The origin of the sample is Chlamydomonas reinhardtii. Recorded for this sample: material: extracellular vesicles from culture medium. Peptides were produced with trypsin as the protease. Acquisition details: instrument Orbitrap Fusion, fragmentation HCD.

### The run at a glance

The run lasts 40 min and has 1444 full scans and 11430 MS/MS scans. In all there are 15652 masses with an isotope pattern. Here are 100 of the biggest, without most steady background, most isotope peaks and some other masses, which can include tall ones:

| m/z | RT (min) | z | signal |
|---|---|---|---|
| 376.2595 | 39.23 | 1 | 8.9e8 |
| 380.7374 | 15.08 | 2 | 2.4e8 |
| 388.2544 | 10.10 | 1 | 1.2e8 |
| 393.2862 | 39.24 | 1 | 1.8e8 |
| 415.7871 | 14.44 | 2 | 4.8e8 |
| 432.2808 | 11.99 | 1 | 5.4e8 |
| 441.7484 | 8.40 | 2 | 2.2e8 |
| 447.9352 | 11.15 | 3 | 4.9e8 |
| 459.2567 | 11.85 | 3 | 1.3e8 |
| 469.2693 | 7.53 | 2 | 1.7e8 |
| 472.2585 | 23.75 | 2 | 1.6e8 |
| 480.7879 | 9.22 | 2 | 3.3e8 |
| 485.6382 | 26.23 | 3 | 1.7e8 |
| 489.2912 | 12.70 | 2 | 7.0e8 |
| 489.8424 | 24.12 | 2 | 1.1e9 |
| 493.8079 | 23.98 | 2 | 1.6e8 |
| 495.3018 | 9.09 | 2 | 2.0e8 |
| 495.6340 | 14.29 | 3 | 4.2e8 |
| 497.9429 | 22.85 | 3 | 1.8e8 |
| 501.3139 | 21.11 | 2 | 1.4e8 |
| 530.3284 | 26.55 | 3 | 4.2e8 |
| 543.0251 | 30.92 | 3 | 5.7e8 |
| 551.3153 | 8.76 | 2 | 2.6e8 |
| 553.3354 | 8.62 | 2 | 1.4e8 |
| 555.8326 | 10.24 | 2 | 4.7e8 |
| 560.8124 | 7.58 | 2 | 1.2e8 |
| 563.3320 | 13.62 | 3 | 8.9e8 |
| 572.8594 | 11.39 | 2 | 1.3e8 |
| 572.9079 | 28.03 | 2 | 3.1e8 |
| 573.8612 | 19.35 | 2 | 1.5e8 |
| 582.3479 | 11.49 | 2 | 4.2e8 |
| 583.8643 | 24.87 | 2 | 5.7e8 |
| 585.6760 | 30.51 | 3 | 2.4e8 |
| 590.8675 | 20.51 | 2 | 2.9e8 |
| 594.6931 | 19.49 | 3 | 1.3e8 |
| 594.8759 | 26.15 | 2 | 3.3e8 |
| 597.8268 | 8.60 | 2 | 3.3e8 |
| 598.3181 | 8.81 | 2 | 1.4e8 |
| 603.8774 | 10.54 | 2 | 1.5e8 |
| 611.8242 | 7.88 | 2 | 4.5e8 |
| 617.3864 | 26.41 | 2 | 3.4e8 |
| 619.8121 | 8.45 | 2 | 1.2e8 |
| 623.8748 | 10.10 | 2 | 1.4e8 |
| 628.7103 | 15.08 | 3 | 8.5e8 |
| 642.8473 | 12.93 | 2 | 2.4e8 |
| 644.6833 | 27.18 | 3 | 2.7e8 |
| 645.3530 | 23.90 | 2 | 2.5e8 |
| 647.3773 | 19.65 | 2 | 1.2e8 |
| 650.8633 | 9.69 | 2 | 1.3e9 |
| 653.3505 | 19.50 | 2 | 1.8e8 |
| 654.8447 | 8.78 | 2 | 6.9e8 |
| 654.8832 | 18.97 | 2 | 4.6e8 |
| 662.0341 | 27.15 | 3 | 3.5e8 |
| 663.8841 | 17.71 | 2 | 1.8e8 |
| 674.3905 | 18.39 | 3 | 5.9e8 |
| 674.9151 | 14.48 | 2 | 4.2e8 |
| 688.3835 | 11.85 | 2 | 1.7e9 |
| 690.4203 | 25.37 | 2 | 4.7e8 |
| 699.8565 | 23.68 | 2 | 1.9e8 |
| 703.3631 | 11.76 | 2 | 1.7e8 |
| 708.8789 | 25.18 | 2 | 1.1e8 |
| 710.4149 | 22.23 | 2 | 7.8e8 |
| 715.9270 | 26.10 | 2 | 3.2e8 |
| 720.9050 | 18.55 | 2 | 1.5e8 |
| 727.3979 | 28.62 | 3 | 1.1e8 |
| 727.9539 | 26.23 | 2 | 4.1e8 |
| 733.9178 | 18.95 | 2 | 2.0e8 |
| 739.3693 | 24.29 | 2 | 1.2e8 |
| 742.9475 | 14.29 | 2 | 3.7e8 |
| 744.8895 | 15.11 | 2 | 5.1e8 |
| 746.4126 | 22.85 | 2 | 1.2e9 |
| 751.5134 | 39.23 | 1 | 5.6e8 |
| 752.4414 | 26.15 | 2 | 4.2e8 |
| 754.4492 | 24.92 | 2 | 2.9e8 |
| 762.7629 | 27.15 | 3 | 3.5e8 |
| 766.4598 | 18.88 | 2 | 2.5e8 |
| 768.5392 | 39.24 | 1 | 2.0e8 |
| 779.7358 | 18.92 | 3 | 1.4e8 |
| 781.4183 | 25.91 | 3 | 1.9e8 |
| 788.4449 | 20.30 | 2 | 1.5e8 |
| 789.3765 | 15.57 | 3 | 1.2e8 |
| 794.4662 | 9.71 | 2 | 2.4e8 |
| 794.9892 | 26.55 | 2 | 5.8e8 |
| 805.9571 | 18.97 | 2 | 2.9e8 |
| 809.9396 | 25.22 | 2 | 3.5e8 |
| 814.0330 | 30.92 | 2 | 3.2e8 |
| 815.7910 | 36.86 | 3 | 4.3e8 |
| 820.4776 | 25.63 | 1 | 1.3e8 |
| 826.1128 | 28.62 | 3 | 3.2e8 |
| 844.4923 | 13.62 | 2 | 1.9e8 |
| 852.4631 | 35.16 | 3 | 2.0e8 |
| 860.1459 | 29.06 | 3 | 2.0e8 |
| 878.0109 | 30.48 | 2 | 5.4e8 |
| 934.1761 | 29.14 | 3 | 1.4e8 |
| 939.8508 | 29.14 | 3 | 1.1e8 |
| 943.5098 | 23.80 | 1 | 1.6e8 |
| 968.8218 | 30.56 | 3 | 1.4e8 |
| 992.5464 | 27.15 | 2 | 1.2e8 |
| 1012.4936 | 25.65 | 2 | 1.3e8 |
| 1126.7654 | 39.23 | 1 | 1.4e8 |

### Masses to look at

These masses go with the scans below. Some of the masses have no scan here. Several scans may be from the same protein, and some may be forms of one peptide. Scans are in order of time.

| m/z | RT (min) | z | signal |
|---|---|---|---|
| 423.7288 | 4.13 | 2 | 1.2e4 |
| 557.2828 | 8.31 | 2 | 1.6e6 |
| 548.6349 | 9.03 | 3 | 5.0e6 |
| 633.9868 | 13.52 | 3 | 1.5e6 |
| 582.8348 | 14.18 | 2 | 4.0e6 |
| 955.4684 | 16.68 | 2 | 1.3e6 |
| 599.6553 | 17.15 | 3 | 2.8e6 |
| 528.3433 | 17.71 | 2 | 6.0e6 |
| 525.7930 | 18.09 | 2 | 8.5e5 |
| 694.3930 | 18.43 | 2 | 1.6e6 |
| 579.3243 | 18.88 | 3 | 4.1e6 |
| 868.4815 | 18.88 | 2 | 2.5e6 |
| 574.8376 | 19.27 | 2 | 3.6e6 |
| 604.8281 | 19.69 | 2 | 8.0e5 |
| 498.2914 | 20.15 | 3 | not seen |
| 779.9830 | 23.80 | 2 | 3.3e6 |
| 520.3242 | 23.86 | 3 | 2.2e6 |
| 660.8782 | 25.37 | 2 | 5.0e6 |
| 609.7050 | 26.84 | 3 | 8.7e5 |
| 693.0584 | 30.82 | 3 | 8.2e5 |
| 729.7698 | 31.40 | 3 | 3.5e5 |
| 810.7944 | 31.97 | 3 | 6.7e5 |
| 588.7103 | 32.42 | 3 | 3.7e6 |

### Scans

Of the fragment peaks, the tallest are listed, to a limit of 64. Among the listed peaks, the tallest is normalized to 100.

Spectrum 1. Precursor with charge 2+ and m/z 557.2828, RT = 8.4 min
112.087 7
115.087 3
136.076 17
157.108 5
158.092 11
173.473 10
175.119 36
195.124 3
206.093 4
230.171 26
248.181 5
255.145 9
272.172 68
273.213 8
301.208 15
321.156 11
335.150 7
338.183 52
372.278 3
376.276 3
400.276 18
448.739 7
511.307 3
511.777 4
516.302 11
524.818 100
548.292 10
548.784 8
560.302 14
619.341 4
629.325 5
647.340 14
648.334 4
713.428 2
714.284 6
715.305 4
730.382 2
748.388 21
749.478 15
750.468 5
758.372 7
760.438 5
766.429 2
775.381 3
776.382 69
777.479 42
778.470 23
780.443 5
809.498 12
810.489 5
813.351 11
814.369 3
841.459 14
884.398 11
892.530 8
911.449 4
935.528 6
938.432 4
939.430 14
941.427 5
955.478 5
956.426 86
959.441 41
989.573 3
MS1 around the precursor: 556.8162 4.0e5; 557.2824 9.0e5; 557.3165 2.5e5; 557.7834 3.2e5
Putative peptide: (tmt)-AVC(cam)SEYR
Posterior probability: 0.99
Protein: DRG1m (DRG1p, A8HYH7)
What each peak is: {"R-17 immonium": 112.087, "Y immonium": 136.076, "y1-18": 157.108, "y1-17": 158.092, "y1": 175.119, "intact tag": 230.171, "a1": 273.213, "b1": 301.208, "y2-17": 321.156, "y2": 338.183, "a2": 372.278, "b2": 400.276, "b3": 560.302, "a4": 619.341, "b4-18": 629.325, "b4": 647.340, "y5": 714.284, "a5": 748.388, "b5-18": 758.372, "b5": 776.382, "y6": 813.351}

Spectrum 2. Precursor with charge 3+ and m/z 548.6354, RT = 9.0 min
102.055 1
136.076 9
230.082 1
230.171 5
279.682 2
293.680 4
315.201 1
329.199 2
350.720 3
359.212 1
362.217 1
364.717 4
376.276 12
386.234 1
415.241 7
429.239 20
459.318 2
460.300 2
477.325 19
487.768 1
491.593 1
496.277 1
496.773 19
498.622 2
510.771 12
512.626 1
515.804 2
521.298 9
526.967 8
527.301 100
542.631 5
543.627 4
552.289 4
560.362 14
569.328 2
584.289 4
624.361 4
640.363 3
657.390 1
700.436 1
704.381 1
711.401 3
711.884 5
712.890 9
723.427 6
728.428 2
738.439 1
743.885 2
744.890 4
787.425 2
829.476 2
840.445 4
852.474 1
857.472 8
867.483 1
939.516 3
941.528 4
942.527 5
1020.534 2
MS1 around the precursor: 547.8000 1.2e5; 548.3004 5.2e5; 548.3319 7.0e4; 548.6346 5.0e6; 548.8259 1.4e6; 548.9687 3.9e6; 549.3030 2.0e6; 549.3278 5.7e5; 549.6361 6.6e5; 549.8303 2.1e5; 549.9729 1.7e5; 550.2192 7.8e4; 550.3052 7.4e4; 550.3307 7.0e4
Putative peptide: (tmt)-RAEAAEYM(ox)TK(tmt)
Posterior probability: 0.99
Protein: Uncharacterized protein (CHLRE_07g335750v5, A8JCJ2)
What each peak is: {"E immonium": 102.055, "Y immonium": 136.076, "intact tag": 230.171, "b3(2+)": 293.680, "b4(2+)": 329.199, "b5(2+)": 364.717, "y1": 376.276, "b6(2+)": 429.239, "y2-18": 459.318, "y2-17": 460.300, "y2": 477.325, "b7(2+)": 510.771, "p-64(3+)": 527.301, "p-18(3+)": 542.631, "y3-64": 560.362, "b3-17": 569.328, "b8(2+)": 584.289, "y3": 624.361, "b4-17": 640.363, "b4": 657.390, "a5": 700.436, "b5-17": 711.401, "y4-64": 723.427, "b5": 728.428, "y4": 787.425, "a6": 829.476, "b6-17": 840.445, "y5-64": 852.474, "b6": 857.472, "b7": 1020.534}

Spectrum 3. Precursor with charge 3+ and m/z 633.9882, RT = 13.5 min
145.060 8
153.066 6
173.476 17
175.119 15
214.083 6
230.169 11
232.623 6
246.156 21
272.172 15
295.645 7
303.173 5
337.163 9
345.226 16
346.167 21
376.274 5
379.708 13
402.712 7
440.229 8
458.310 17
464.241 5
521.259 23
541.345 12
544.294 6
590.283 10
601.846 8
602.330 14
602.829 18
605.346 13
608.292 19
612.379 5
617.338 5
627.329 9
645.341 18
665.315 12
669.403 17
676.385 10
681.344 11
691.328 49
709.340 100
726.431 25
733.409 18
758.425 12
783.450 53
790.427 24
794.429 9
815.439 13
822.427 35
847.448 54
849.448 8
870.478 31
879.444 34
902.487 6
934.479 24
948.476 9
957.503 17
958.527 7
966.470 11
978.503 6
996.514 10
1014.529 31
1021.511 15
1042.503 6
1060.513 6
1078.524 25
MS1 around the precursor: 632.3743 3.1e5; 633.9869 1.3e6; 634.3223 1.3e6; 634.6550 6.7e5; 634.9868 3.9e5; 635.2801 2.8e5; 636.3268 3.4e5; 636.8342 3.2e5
Putative peptide: (tmt)-SM(ox)GSTLGSSGGGAM(ox)LVAR
Posterior probability: 0.99
Protein: Uncharacterized protein (CHLRE_07g335750v5, A8JCJ2)
What each peak is: {"int. GS": 145.060, "y1": 175.119, "intact tag": 230.169, "y2": 246.156, "y5(2+)": 303.173, "y3": 345.226, "y4": 458.310, "b2": 464.241, "b3": 521.259, "y5-64": 541.345, "b4-64": 544.294, "b4-18": 590.283, "y5": 605.346, "b4": 608.292, "b5-64": 645.341, "y7-64": 669.403, "y6": 676.385, "y15-18(2+)": 681.344, "b5-18": 691.328, "b5": 709.340, "y8-64": 726.431, "y7": 733.409, "b6-64": 758.425, "y9-64": 783.450, "y8": 790.427, "a6": 794.429, "b6": 822.427, "y9": 847.448, "y10-64": 870.478, "b7": 879.444, "y10": 934.479, "b8-18": 948.476, "b8": 966.470, "y12-64": 1014.529, "y11": 1021.511, "y12-18": 1060.513, "y12": 1078.524}

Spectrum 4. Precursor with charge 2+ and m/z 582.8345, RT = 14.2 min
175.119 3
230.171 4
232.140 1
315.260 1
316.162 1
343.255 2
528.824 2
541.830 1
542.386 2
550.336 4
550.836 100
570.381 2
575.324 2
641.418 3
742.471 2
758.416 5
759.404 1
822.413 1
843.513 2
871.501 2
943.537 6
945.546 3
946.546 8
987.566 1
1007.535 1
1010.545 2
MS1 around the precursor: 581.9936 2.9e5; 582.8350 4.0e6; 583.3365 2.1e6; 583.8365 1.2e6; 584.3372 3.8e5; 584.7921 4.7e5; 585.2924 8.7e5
Putative peptide: (tmt)-LGGIATTM(ox)R
Posterior probability: 0.90
Protein: Fungal lipase-type domain-containing protein (CHLRE_17g735600v5, A0A2K3CRD1)
What each peak is: {"y1": 175.119, "intact tag": 230.171, "a1": 315.260, "b1": 343.255, "a4": 542.386, "p-64(2+)": 550.836, "b4": 570.381, "b5": 641.418, "b6": 742.471, "y8-64": 758.416, "y8": 822.413, "b7": 843.513}

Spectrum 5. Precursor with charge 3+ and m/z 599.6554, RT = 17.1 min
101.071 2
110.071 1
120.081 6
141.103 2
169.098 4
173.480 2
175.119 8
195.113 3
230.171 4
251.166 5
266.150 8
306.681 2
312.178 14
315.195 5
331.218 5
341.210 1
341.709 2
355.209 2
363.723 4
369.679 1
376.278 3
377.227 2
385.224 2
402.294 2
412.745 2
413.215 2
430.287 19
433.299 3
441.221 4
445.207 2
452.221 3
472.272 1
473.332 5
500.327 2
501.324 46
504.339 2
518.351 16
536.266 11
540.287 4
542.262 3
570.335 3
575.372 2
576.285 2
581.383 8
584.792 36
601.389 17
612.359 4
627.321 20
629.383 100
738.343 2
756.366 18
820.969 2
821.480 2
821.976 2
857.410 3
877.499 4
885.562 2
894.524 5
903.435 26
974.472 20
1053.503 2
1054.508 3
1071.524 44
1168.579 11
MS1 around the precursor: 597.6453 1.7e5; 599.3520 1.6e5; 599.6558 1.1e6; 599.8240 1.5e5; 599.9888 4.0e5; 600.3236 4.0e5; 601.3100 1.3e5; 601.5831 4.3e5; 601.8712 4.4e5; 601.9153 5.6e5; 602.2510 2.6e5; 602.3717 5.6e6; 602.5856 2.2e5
Putative peptide: (tmt)-TVAQPPAFESVEHR
Posterior probability: 0.99
Protein: FAS1 domain-containing protein (CHLRE_16g693950v5, A0A2K3CSC7)
What each peak is: {"Q immonium": 101.071, "H immonium": 110.071, "F immonium": 120.081, "int. PA-28": 141.103, "int. PA": 169.098, "y1": 175.119, "int. PP": 195.113, "intact tag": 230.171, "int. PPA": 266.150, "y2": 312.178, "b1": 331.218, "y6-18(2+)": 369.679, "a2": 402.294, "b2": 430.287, "y3": 441.221, "int. PAFE": 445.207, "y7(2+)": 452.221, "a3": 473.332, "b3": 501.324, "y9(2+)": 536.266, "y4": 540.287, "int. PPAFE": 542.262, "y10(2+)": 584.792, "a4": 601.389, "b4-17": 612.359, "y5": 627.321, "b4": 629.383, "y6": 756.366, "b7-17": 877.499, "b7": 894.524, "y7": 903.435, "y8": 974.472, "y9": 1071.524, "y10": 1168.579}

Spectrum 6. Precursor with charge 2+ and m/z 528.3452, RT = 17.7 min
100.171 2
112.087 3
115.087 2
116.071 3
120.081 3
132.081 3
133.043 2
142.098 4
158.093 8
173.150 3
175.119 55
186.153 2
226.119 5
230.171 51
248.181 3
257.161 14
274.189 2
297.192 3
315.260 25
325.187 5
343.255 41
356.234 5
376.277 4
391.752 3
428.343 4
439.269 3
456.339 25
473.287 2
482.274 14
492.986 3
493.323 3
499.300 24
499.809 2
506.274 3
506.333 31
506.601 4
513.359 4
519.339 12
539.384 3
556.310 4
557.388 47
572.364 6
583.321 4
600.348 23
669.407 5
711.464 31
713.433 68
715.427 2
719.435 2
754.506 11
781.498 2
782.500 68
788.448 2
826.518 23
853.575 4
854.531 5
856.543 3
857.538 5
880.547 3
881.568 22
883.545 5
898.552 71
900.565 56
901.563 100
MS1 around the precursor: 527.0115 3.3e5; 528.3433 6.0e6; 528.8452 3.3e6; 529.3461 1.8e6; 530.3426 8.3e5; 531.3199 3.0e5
Putative peptide: (tmt)-IITPGAVR
Posterior probability: 0.99
Protein: FAS1 domain-containing protein (CHLRE_12g492650v5, A0A2K3D1W6)
What each peak is: {"R-17 immonium": 112.087, "y1-17": 158.093, "y1": 175.119, "int. PGA": 226.119, "intact tag": 230.171, "y2-17": 257.161, "y2": 274.189, "a1": 315.260, "int. PGAV": 325.187, "b1": 343.255, "a2": 428.343, "b2": 456.339, "y5-17": 482.274, "y5": 499.300, "p-18(2+)": 519.339, "b3": 557.388, "y6-17": 583.321, "y6": 600.348, "b5": 711.464, "y7": 713.433, "a6": 754.506, "b6": 782.500, "a7": 853.575, "b7": 881.568}

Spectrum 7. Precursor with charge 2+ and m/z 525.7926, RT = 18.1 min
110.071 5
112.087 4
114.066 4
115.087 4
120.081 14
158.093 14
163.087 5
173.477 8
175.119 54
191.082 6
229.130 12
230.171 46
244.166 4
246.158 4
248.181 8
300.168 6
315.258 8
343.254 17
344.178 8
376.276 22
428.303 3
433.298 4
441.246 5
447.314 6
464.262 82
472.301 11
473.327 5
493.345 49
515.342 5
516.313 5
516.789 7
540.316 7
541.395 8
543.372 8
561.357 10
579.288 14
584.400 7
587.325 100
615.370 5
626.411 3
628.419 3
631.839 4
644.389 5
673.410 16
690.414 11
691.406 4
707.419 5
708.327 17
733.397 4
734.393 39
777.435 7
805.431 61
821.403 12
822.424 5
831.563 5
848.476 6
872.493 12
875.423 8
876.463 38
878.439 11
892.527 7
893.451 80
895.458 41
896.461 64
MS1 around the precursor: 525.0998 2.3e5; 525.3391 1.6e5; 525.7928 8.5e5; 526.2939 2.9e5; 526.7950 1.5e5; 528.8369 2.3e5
Putative peptide: (tmt)-LEDFAAR
Posterior probability: 0.99
Protein: Myosin motor domain-containing protein (CHLRE_09g416250v5, A0A2K3DG07)
What each peak is: {"R-17 immonium": 112.087, "F immonium": 120.081, "y1-17": 158.093, "y1": 175.119, "y2-17": 229.130, "intact tag": 230.171, "y2": 246.158, "y3-17": 300.168, "a1": 315.258, "b1": 343.254, "y4": 464.262, "b2": 472.301, "p-18(2+)": 516.789, "y5": 579.288, "b3": 587.325, "y6": 708.327, "b4": 734.393, "a5": 777.435, "b5": 805.431, "a6": 848.476, "b6": 876.463}

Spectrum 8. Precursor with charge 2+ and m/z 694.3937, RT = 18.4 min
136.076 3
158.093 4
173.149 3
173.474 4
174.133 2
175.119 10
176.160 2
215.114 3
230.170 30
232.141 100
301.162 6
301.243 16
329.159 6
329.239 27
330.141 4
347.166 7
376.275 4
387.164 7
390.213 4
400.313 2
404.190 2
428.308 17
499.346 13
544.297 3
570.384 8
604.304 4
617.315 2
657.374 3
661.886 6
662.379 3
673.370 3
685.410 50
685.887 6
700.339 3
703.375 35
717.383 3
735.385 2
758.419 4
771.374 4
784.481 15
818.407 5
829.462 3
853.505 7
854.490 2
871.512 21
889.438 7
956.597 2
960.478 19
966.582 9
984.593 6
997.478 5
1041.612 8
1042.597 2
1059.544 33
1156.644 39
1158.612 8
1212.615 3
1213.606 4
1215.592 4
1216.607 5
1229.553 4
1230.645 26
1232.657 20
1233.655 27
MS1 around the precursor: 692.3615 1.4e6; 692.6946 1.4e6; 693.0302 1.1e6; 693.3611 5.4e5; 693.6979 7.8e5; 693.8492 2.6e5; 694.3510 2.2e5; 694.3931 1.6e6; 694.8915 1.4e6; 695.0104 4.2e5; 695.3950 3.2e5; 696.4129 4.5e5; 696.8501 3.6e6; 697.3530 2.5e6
Putative peptide: (tmt)-VVAADVSIGN(deam)GR
Posterior probability: 0.99
Protein: FAS1 domain-containing protein (CHLRE_12g492650v5, A0A2K3D1W6)
What each peak is: {"y1-17": 158.093, "y1": 175.119, "y2-17": 215.114, "intact tag": 230.170, "y2": 232.141, "a1": 301.243, "y3-18": 329.159, "b1": 329.239, "y3-17": 330.141, "y3": 347.166, "y4-17": 387.164, "a2": 400.313, "y4": 404.190, "b2": 428.308, "b3": 499.346, "b4": 570.384, "y6": 604.304, "b5": 685.410, "y7": 703.375, "b6": 784.481, "y8": 818.407, "b7-18": 853.505, "b7": 871.512, "y9": 889.438, "a8": 956.597, "y10": 960.478, "b8-18": 966.582, "b8": 984.593, "b9": 1041.612, "y11": 1059.544, "b10": 1156.644}

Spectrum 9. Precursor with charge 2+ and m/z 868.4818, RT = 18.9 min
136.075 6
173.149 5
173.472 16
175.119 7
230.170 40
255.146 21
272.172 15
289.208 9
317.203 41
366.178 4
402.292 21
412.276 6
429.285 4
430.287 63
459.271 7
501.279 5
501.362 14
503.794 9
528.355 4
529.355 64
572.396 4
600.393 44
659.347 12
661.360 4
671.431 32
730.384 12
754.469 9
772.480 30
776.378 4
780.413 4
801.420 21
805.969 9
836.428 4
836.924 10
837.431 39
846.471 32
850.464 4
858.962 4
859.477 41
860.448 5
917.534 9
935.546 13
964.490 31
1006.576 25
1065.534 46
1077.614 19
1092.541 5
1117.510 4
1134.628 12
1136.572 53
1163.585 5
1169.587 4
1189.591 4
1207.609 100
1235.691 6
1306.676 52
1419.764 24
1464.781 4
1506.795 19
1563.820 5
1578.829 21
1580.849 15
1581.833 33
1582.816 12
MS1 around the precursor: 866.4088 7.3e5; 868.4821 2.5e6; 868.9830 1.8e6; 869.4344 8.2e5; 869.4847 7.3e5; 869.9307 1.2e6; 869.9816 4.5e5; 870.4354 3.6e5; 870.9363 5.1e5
Putative peptide: (tmt)-SLVAATYAAGTTQPR
Posterior probability: 0.99
Protein: Fungal lipase-type domain-containing protein (CHLRE_17g735600v5, A0A2K3CRD1)
What each peak is: {"Y immonium": 136.075, "y1": 175.119, "intact tag": 230.170, "y2-17": 255.146, "y2": 272.172, "a1": 289.208, "b1": 317.203, "a2": 402.292, "b2-18": 412.276, "b2": 430.287, "y4": 501.279, "a3": 501.362, "b3": 529.355, "a4": 572.396, "b4": 600.393, "y6": 659.347, "b5": 671.431, "y7": 730.384, "b6-18": 754.469, "b6": 772.480, "y8": 801.420, "p-18(2+)": 859.477, "b7-18": 917.534, "b7": 935.546, "y9": 964.490, "b8": 1006.576, "y10": 1065.534, "b9": 1077.614, "b10": 1134.628, "y11": 1136.572, "y12-18": 1189.591, "y12": 1207.609, "b11": 1235.691, "y13": 1306.676, "y14": 1419.764, "b13": 1464.781}

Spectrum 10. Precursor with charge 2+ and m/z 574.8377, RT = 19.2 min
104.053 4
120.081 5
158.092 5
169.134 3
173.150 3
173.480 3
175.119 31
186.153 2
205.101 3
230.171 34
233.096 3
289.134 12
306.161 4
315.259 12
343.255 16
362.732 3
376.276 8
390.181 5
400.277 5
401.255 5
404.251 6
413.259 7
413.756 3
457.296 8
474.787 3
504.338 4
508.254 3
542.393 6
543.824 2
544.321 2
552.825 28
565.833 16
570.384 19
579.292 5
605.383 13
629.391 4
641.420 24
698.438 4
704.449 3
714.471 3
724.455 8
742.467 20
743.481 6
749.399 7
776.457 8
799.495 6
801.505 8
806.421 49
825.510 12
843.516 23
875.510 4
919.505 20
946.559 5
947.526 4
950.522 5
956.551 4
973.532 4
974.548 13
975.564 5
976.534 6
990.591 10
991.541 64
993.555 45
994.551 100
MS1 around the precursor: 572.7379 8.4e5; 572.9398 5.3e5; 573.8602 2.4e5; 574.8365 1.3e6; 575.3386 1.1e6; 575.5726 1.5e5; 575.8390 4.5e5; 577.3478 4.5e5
Compared with scan 4, this peptide measures about 15.99 Da lighter. Shared peaks include that scan's b1, b4, b5, b6, b7 and y1. Moved by the same mass: that scan's y8 to 806.421.
Putative peptide: (tmt)-LGGIATTMR
Posterior probability: 0.99
Protein: Fungal lipase-type domain-containing protein (CHLRE_17g735600v5, A0A2K3CRD1)
What each peak is: {"M immonium": 104.053, "y1-17": 158.092, "y1": 175.119, "intact tag": 230.171, "y2-17": 289.134, "y2": 306.161, "a1": 315.259, "b1": 343.255, "y3-17": 390.181, "b2": 400.277, "b3": 457.296, "y4": 508.254, "p-18(2+)": 565.833, "b4": 570.384, "y5": 579.292, "b5": 641.420, "a6": 714.471, "b6-18": 724.455, "b6": 742.467, "y7": 749.399, "y8": 806.421, "b7-18": 825.510, "b7": 843.516, "a8": 946.559, "b8-18": 956.551, "b8": 974.548}

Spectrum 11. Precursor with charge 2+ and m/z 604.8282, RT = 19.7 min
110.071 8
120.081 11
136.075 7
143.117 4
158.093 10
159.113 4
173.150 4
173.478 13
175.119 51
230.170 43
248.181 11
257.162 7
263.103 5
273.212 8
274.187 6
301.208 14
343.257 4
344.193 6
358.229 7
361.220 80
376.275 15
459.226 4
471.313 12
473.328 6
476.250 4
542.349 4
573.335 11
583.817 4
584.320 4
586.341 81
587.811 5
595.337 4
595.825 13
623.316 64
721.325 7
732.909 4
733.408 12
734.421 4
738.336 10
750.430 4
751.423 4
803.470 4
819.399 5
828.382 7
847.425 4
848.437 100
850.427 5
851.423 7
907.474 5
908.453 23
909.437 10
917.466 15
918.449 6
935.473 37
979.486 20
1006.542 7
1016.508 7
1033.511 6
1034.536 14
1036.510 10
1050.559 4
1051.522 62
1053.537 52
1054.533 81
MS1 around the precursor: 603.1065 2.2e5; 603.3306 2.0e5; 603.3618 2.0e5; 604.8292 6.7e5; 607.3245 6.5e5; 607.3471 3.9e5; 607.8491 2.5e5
Putative peptide: (tmt)-AGLDFDSVR
Posterior probability: 0.99
Protein: Uncharacterized protein (CHLRE_07g319300v5, A0A2K3DIY0)
What each peak is: {"F immonium": 120.081, "y1-17": 158.093, "y1": 175.119, "intact tag": 230.170, "y2-17": 257.162, "int. DF": 263.103, "a1": 273.212, "y2": 274.187, "b1": 301.208, "y3-17": 344.193, "b2": 358.229, "y3": 361.220, "b3": 471.313, "y4": 476.250, "b4": 586.341, "p-18(2+)": 595.825, "y5": 623.316, "b5": 733.408, "y6": 738.336, "b6": 848.437, "y7": 851.423, "a7": 907.474, "y8": 908.453, "b7-18": 917.466, "b7": 935.473, "a8": 1006.542, "b8": 1034.536}

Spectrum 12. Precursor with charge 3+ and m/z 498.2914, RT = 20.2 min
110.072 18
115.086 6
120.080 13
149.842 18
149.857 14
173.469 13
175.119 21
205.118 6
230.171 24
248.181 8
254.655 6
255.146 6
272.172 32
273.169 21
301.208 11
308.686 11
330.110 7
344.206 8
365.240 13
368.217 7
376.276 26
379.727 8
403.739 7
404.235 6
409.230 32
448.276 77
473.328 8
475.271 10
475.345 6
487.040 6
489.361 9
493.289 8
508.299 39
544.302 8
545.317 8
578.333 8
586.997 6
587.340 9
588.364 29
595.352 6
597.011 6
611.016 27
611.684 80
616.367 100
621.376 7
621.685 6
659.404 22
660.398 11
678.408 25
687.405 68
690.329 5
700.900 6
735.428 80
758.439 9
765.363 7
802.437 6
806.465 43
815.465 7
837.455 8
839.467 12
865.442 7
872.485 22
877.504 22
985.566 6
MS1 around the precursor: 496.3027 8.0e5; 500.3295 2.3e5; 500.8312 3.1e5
Putative peptide: (tmt)-AFPAAAGGLVHPR
Posterior probability: 0.99
Protein: C-type lectin domain-containing protein (CHLRE_01g024650v5, A0A2K3E6A5)
What each peak is: {"H immonium": 110.072, "F immonium": 120.080, "y1": 175.119, "y3(2+)": 205.118, "intact tag": 230.171, "y4(2+)": 254.655, "y2-17": 255.146, "y2": 272.172, "b1": 301.208, "y7(2+)": 368.217, "y8(2+)": 403.739, "y3": 409.230, "b2": 448.276, "y4": 508.299, "b4": 616.367, "y5": 621.376, "y6": 678.408, "b5": 687.405, "y7": 735.428, "b6": 758.439, "y8": 806.465, "b7": 815.465, "b8": 872.485, "y9": 877.504, "b9": 985.566}

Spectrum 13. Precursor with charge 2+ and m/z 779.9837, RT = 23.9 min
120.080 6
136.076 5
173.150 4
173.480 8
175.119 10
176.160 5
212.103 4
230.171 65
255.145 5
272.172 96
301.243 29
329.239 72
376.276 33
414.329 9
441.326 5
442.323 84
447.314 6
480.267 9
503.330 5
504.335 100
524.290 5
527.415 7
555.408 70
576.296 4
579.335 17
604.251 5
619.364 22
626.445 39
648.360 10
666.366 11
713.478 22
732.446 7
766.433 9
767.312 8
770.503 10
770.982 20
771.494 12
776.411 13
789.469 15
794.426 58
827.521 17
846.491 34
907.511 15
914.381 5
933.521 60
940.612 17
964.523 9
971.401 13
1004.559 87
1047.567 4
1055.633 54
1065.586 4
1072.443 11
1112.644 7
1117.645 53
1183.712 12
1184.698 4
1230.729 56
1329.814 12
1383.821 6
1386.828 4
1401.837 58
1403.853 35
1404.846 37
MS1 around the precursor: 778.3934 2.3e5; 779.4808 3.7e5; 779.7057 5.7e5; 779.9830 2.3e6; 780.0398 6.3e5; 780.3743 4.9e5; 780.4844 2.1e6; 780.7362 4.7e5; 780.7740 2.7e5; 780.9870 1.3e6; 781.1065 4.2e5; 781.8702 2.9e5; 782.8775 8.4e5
Putative peptide: (tmt)-VLIASGGIDGAK(tmt)
Posterior probability: 0.99
Protein: Acyl-coenzyme A oxidase (CHLRE_16g687350v5, A0A2K3CUM5)
What each peak is: {"intact tag": 230.171, "a1": 301.243, "b1": 329.239, "y1": 376.276, "a2": 414.329, "b2": 442.323, "y2": 447.314, "y3": 504.335, "a3": 527.415, "b3": 555.408, "y4": 619.364, "b4": 626.445, "b5": 713.478, "y5": 732.446, "b6": 770.503, "p-18(2+)": 770.982, "y6": 789.469, "b7": 827.521, "y7": 846.491, "y8": 933.521, "b8": 940.612, "y9": 1004.559, "b9": 1055.633, "b10": 1112.644, "y10": 1117.645, "y11": 1230.729}
Looks chimeric with: (tmt)-YSVSQIGTAETGFYC(cam)GDPR/3 at m/z 779.71, with y1 175.119, y2 272.172, b2 480.267, b3 579.335, y5 604.251, b4 666.366, y6 767.312, b5 794.426, b6 907.511, y7 914.381, y8 971.401, b8 1065.586

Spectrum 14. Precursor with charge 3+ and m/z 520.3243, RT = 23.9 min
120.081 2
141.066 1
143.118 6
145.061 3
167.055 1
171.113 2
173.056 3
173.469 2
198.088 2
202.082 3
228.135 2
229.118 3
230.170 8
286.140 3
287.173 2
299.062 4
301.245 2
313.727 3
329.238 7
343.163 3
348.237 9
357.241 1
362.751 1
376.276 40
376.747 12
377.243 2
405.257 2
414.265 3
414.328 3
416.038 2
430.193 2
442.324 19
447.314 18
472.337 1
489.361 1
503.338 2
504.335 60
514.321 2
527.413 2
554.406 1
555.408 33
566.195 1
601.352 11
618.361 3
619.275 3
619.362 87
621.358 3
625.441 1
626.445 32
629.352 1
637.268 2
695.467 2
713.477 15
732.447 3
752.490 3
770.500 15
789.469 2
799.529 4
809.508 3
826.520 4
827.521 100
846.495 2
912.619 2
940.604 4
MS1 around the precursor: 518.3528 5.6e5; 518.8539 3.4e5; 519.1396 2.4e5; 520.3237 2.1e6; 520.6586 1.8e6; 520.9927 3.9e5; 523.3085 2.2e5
The same neutral mass as scan 13, at another charge and at about the same time. The peaks in common include that scan's b8, y1, y2, y3, y4, y5, y6 and y7.
Putative peptide: (tmt)-VLIASGGIDGAK(tmt)
Posterior probability: 0.99
Protein: Acyl-coenzyme A oxidase (CHLRE_16g687350v5, A0A2K3CUM5)
What each peak is: {"int. GI-28": 143.118, "int. SG": 145.061, "int. GI": 171.113, "int. DG": 173.056, "int. SGG": 202.082, "int. GGI": 228.135, "int. ID": 229.118, "intact tag": 230.170, "int. GID": 286.140, "a1": 301.245, "b1": 329.238, "int. GGID": 343.163, "y1": 376.276, "a2": 414.328, "b2": 442.324, "y2": 447.314, "y3": 504.335, "p-18(3+)": 514.321, "a3": 527.413, "b3": 555.408, "y4-18": 601.352, "y4": 619.362, "b4": 626.445, "b5-18": 695.467, "b5": 713.477, "y5": 732.447, "b6-18": 752.490, "b6": 770.500, "y6": 789.469, "a7": 799.529, "b7-18": 809.508, "b7": 827.521, "y7": 846.495, "b8": 940.604}

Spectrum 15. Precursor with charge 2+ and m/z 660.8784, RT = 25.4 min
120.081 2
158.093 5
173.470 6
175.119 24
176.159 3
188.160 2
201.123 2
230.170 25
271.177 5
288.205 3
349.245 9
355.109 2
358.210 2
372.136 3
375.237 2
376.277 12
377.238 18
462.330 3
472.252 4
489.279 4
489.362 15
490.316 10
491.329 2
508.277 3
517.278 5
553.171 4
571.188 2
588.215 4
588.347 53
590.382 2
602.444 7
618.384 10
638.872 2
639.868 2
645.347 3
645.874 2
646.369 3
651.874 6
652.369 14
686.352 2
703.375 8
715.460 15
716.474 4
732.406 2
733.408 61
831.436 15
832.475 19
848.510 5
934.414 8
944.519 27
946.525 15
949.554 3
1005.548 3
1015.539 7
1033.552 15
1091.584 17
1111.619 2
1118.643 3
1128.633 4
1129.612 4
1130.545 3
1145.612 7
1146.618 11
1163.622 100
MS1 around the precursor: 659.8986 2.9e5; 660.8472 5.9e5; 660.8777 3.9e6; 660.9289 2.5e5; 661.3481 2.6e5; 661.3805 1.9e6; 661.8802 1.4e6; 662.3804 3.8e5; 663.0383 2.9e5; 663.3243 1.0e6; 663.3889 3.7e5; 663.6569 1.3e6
Putative peptide: (tmt)-FLQDVNSLR
Posterior probability: 0.99
Protein: Peroxisomal biogenesis factor 11 (CHLRE_12g540500v5, A0A2K3D6X8)
What each peak is: {"F immonium": 120.081, "y1-17": 158.093, "y1": 175.119, "int. SL": 201.123, "intact tag": 230.170, "y2-17": 271.177, "y2": 288.205, "a1": 349.245, "y3-17": 358.210, "y3": 375.237, "b1": 377.238, "a2": 462.330, "y4-17": 472.252, "y4": 489.279, "b2": 490.316, "y5": 588.347, "a3": 590.382, "b3": 618.384, "p-18(2+)": 651.874, "p-17(2+)": 652.369, "y6-17": 686.352, "y6": 703.375, "b4": 733.408, "y7": 831.436, "b5": 832.475, "y8": 944.519, "b6": 946.525, "b7-18": 1015.539, "b7": 1033.552, "b8-18": 1128.633, "b8-17": 1129.612}

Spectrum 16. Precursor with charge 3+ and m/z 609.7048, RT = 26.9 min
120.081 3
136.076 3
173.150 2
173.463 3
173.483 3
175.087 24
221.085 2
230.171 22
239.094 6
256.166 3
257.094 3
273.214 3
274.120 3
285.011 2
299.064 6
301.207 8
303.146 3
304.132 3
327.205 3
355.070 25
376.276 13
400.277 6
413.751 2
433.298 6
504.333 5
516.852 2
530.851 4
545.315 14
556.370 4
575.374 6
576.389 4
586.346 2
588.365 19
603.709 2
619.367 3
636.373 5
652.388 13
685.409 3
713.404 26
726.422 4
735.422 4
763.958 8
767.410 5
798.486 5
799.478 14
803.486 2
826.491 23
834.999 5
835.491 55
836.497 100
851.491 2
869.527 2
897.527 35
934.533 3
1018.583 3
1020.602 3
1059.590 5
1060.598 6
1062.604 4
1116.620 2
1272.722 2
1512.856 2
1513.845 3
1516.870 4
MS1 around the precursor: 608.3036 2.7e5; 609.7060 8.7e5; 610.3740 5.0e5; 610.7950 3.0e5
Putative peptide: (tmt)-AVGVFK(tmt)DFEK(tmt)
Posterior probability: 0.99
Protein: Uncharacterized protein (CHLRE_07g335750v5, A8JCJ2)
What each peak is: {"F immonium": 120.081, "intact tag": 230.171, "a1": 273.214, "b1": 301.207, "y1": 376.276, "b2": 400.277, "b6(2+)": 530.851, "b4": 556.370, "b7(2+)": 588.365, "p-18(3+)": 603.709, "y6(2+)": 636.373, "y3": 652.388, "b9(2+)": 726.422, "y9(2+)": 763.958, "y4": 767.410}

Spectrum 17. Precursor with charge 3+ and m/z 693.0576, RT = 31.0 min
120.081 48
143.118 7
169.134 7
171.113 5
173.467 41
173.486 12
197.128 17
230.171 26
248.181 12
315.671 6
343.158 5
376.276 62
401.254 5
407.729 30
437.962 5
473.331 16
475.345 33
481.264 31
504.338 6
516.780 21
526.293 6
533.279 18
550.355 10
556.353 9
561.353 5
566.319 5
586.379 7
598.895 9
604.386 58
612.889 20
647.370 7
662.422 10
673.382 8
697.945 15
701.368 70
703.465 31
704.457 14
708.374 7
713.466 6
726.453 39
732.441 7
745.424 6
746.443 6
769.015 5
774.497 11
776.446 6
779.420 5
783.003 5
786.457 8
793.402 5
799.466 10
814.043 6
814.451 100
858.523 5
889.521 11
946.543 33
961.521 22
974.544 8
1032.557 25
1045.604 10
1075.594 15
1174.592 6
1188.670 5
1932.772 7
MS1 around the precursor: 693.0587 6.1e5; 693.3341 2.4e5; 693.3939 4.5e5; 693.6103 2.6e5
Putative peptide: (tmt)-TSDPAIFAVGDAVEVK(tmt)
Posterior probability: 0.99
Protein: Rhodanese domain-containing protein (CHLRE_06g271200v5, A0A2K3DNE4)
What each peak is: {"F immonium": 120.081, "int. AV-28": 143.118, "int. AV": 171.113, "intact tag": 230.171, "y1": 376.276, "y2": 475.345, "b3": 533.279, "y3-18": 586.379, "y3": 604.386, "b5": 701.368, "y4": 703.465, "y5": 774.497, "a6": 786.457, "b6": 814.451, "y6": 889.521, "y7": 946.543, "b7": 961.521, "b8": 1032.557, "y8": 1045.604}

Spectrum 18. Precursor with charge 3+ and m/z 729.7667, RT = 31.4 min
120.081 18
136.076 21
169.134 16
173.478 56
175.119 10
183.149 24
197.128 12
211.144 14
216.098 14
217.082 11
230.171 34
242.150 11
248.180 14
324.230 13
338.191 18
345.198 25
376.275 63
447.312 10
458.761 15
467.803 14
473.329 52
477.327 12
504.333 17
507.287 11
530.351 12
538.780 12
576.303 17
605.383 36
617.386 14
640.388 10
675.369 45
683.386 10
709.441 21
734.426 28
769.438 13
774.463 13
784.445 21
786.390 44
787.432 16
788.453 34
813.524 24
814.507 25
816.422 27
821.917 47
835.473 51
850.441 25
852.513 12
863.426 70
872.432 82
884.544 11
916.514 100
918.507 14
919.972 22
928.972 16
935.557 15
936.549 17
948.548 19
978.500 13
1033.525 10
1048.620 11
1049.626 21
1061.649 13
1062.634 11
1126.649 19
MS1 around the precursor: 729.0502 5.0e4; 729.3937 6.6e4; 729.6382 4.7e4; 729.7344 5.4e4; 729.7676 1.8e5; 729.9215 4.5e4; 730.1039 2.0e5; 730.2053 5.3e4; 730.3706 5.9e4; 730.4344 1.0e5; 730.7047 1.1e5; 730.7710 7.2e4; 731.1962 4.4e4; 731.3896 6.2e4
Putative peptide: (tmt)-QM(ox)AVIQPLLLTETQK(tmt)
Posterior probability: 0.99
Protein: Uncharacterized protein (CHLRE_06g278211v5, A8J8Z0)
What each peak is: {"intact tag": 230.171, "int. PLL": 324.230, "y1": 376.275, "y2": 504.333, "b3": 576.303, "y3": 605.383, "b4": 675.369, "y4": 734.426, "b5": 788.453, "y5": 835.473, "b6-64": 852.513, "b6": 916.514, "y6": 948.548, "y7": 1061.649, "b8": 1126.649}

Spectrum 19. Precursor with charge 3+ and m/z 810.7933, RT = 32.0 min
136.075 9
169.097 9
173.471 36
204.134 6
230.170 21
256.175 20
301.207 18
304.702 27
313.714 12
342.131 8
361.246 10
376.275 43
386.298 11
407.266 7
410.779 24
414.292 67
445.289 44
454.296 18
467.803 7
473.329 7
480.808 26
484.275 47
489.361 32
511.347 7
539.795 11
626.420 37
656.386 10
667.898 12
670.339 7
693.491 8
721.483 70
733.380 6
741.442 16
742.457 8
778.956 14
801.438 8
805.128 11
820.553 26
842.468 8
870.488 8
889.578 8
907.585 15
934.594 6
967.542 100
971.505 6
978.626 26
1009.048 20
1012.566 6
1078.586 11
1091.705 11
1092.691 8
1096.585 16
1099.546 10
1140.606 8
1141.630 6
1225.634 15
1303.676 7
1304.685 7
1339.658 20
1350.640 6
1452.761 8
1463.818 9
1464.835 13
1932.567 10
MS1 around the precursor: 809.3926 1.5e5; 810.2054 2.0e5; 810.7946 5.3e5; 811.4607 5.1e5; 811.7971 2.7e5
Putative peptide: (tmt)-ALPPLVSALNEEPEDHLK(tmt)
Posterior probability: 0.99
Protein: PF16 (PF16, Q39587)
What each peak is: {"intact tag": 230.170, "b1": 301.207, "y3(2+)": 313.714, "int. PED": 342.131, "y1": 376.275, "a2": 386.298, "int. PPLV": 407.266, "b2": 414.292, "y6(2+)": 484.275, "y2": 489.361, "b3": 511.347, "y7-18(2+)": 539.795, "y3": 626.420, "y9(2+)": 670.339, "a5": 693.491, "b5": 721.483, "y4": 741.442, "p-17(3+)": 805.128, "b6": 820.553, "y5": 870.488, "b7-18": 889.578, "b7": 907.585, "y6": 967.542, "b16(2+)": 971.505, "b8": 978.626, "y16(2+)": 1009.048, "y7-18": 1078.586, "b9": 1091.705, "y7": 1096.585, "y8": 1225.634, "y9": 1339.658, "y10": 1452.761, "b12": 1463.818}

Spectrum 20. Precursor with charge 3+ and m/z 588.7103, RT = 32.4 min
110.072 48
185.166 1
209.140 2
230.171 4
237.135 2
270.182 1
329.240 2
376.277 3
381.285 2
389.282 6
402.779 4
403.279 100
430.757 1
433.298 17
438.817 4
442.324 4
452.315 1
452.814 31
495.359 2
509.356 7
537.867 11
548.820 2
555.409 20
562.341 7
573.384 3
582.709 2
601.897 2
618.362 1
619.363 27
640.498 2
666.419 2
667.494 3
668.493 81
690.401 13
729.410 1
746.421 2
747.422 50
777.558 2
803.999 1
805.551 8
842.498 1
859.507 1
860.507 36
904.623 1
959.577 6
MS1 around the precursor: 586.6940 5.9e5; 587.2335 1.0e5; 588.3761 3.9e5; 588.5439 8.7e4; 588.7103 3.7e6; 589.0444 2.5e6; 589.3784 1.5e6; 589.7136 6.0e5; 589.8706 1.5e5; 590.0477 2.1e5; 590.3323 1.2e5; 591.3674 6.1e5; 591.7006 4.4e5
Putative peptide: (tmt)-VLLLHVLGAGEGK(tmt)
Posterior probability: 0.99
Protein: FAS1 domain-containing protein (CHLRE_16g693950v5, A0A2K3CSC7)
What each peak is: {"H immonium": 110.072, "int. HV-28": 209.140, "intact tag": 230.171, "int. HV": 237.135, "int. VLG": 270.182, "b1": 329.240, "y1": 376.277, "b5(2+)": 403.279, "y7(2+)": 430.757, "y2": 433.298, "b2": 442.324, "b6(2+)": 452.814, "b7(2+)": 509.356, "b8(2+)": 537.867, "y9(2+)": 548.820, "b3": 555.409, "y3": 562.341, "b9(2+)": 573.384, "p-18(3+)": 582.709, "b10(2+)": 601.897, "y4": 619.363, "a4": 640.498, "b11(2+)": 666.419, "b4": 668.493, "y5": 690.401, "y6-18": 729.410, "y6": 747.422, "a5": 777.558, "b5": 805.551, "y7-18": 842.498, "y7": 860.507, "b6": 904.623, "y8": 959.577}

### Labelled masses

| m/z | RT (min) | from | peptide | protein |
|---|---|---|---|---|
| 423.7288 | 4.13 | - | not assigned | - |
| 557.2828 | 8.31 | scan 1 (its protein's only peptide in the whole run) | (tmt)-AVC(cam)SEYR | DRG1p (rests on one peptide) |
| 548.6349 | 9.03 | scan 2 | (tmt)-RAEAAEYM(ox)TK(tmt) | Uncharacterized protein (A8JCJ2) |
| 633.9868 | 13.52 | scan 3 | (tmt)-SM(ox)GSTLGSSGGGAM(ox)LVAR | Uncharacterized protein (A8JCJ2) |
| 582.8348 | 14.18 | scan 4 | (tmt)-LGGIATTM(ox)R | Fungal lipase-type domain-containing protein (A0A2K3CRD1) |
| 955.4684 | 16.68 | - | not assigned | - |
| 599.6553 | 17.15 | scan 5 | (tmt)-TVAQPPAFESVEHR | FAS1 domain-containing protein (A0A2K3CSC7) |
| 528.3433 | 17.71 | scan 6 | (tmt)-IITPGAVR | FAS1 domain-containing protein (A0A2K3D1W6) |
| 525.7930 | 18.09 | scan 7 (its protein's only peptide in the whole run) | (tmt)-LEDFAAR | Myosin motor domain-containing protein (A0A2K3DG07) (rests on one peptide) |
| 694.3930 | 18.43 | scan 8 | (tmt)-VVAADVSIGN(deam)GR | FAS1 domain-containing protein (A0A2K3D1W6) |
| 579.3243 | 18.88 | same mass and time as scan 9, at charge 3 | (tmt)-SLVAATYAAGTTQPR | Fungal lipase-type domain-containing protein (A0A2K3CRD1) |
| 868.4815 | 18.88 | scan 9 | (tmt)-SLVAATYAAGTTQPR | Fungal lipase-type domain-containing protein (A0A2K3CRD1) |
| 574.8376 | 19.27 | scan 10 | (tmt)-LGGIATTMR | Fungal lipase-type domain-containing protein (A0A2K3CRD1) |
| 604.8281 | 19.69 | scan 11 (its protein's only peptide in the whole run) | (tmt)-AGLDFDSVR | Uncharacterized protein (A0A2K3DIY0) (rests on one peptide) |
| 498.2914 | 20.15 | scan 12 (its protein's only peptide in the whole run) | (tmt)-AFPAAAGGLVHPR | C-type lectin domain-containing protein (A0A2K3E6A5) (rests on one peptide) |
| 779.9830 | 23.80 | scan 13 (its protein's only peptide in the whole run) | (tmt)-VLIASGGIDGAK(tmt) | Acyl-coenzyme A oxidase (A0A2K3CUM5) (rests on one peptide) |
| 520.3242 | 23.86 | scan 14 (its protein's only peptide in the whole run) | (tmt)-VLIASGGIDGAK(tmt) | Acyl-coenzyme A oxidase (A0A2K3CUM5) (rests on one peptide) |
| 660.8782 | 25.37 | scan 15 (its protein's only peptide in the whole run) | (tmt)-FLQDVNSLR | Peroxisomal biogenesis factor 11 (A0A2K3D6X8) (rests on one peptide) |
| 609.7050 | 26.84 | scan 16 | (tmt)-AVGVFK(tmt)DFEK(tmt) | Uncharacterized protein (A8JCJ2) |
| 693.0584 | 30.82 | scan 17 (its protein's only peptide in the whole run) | (tmt)-TSDPAIFAVGDAVEVK(tmt) | Rhodanese domain-containing protein (A0A2K3DNE4) (rests on one peptide) |
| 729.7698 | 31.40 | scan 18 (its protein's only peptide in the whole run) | (tmt)-QM(ox)AVIQPLLLTETQK(tmt) | Uncharacterized protein (A8J8Z0) (rests on one peptide) |
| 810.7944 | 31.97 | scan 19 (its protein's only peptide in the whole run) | (tmt)-ALPPLVSALNEEPEDHLK(tmt) | PF16 (rests on one peptide) |
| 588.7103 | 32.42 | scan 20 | (tmt)-VLLLHVLGAGEGK(tmt) | FAS1 domain-containing protein (A0A2K3CSC7) |

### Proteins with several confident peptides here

- Scans 2, 3 and 16: 3 peptides of Uncharacterized protein (CHLRE_07g335750v5, A8JCJ2). These scans cover residues 99-116, 423-432 and 693-702 of its 782 residues.
- Scans 4, 9 and 10: 2 peptides of Fungal lipase-type domain-containing protein (CHLRE_17g735600v5, A0A2K3CRD1). These scans cover residues 225-233 and 301-315 of its 627 residues.
- Scans 5 and 20: 2 peptides of FAS1 domain-containing protein (CHLRE_16g693950v5, A0A2K3CSC7). These scans cover residues 176-188 and 520-533 of its 927 residues.
- Scans 6 and 8: 2 peptides of FAS1 domain-containing protein (CHLRE_12g492650v5, A0A2K3D1W6). These scans cover residues 440-451 and 548-555 of its 660 residues.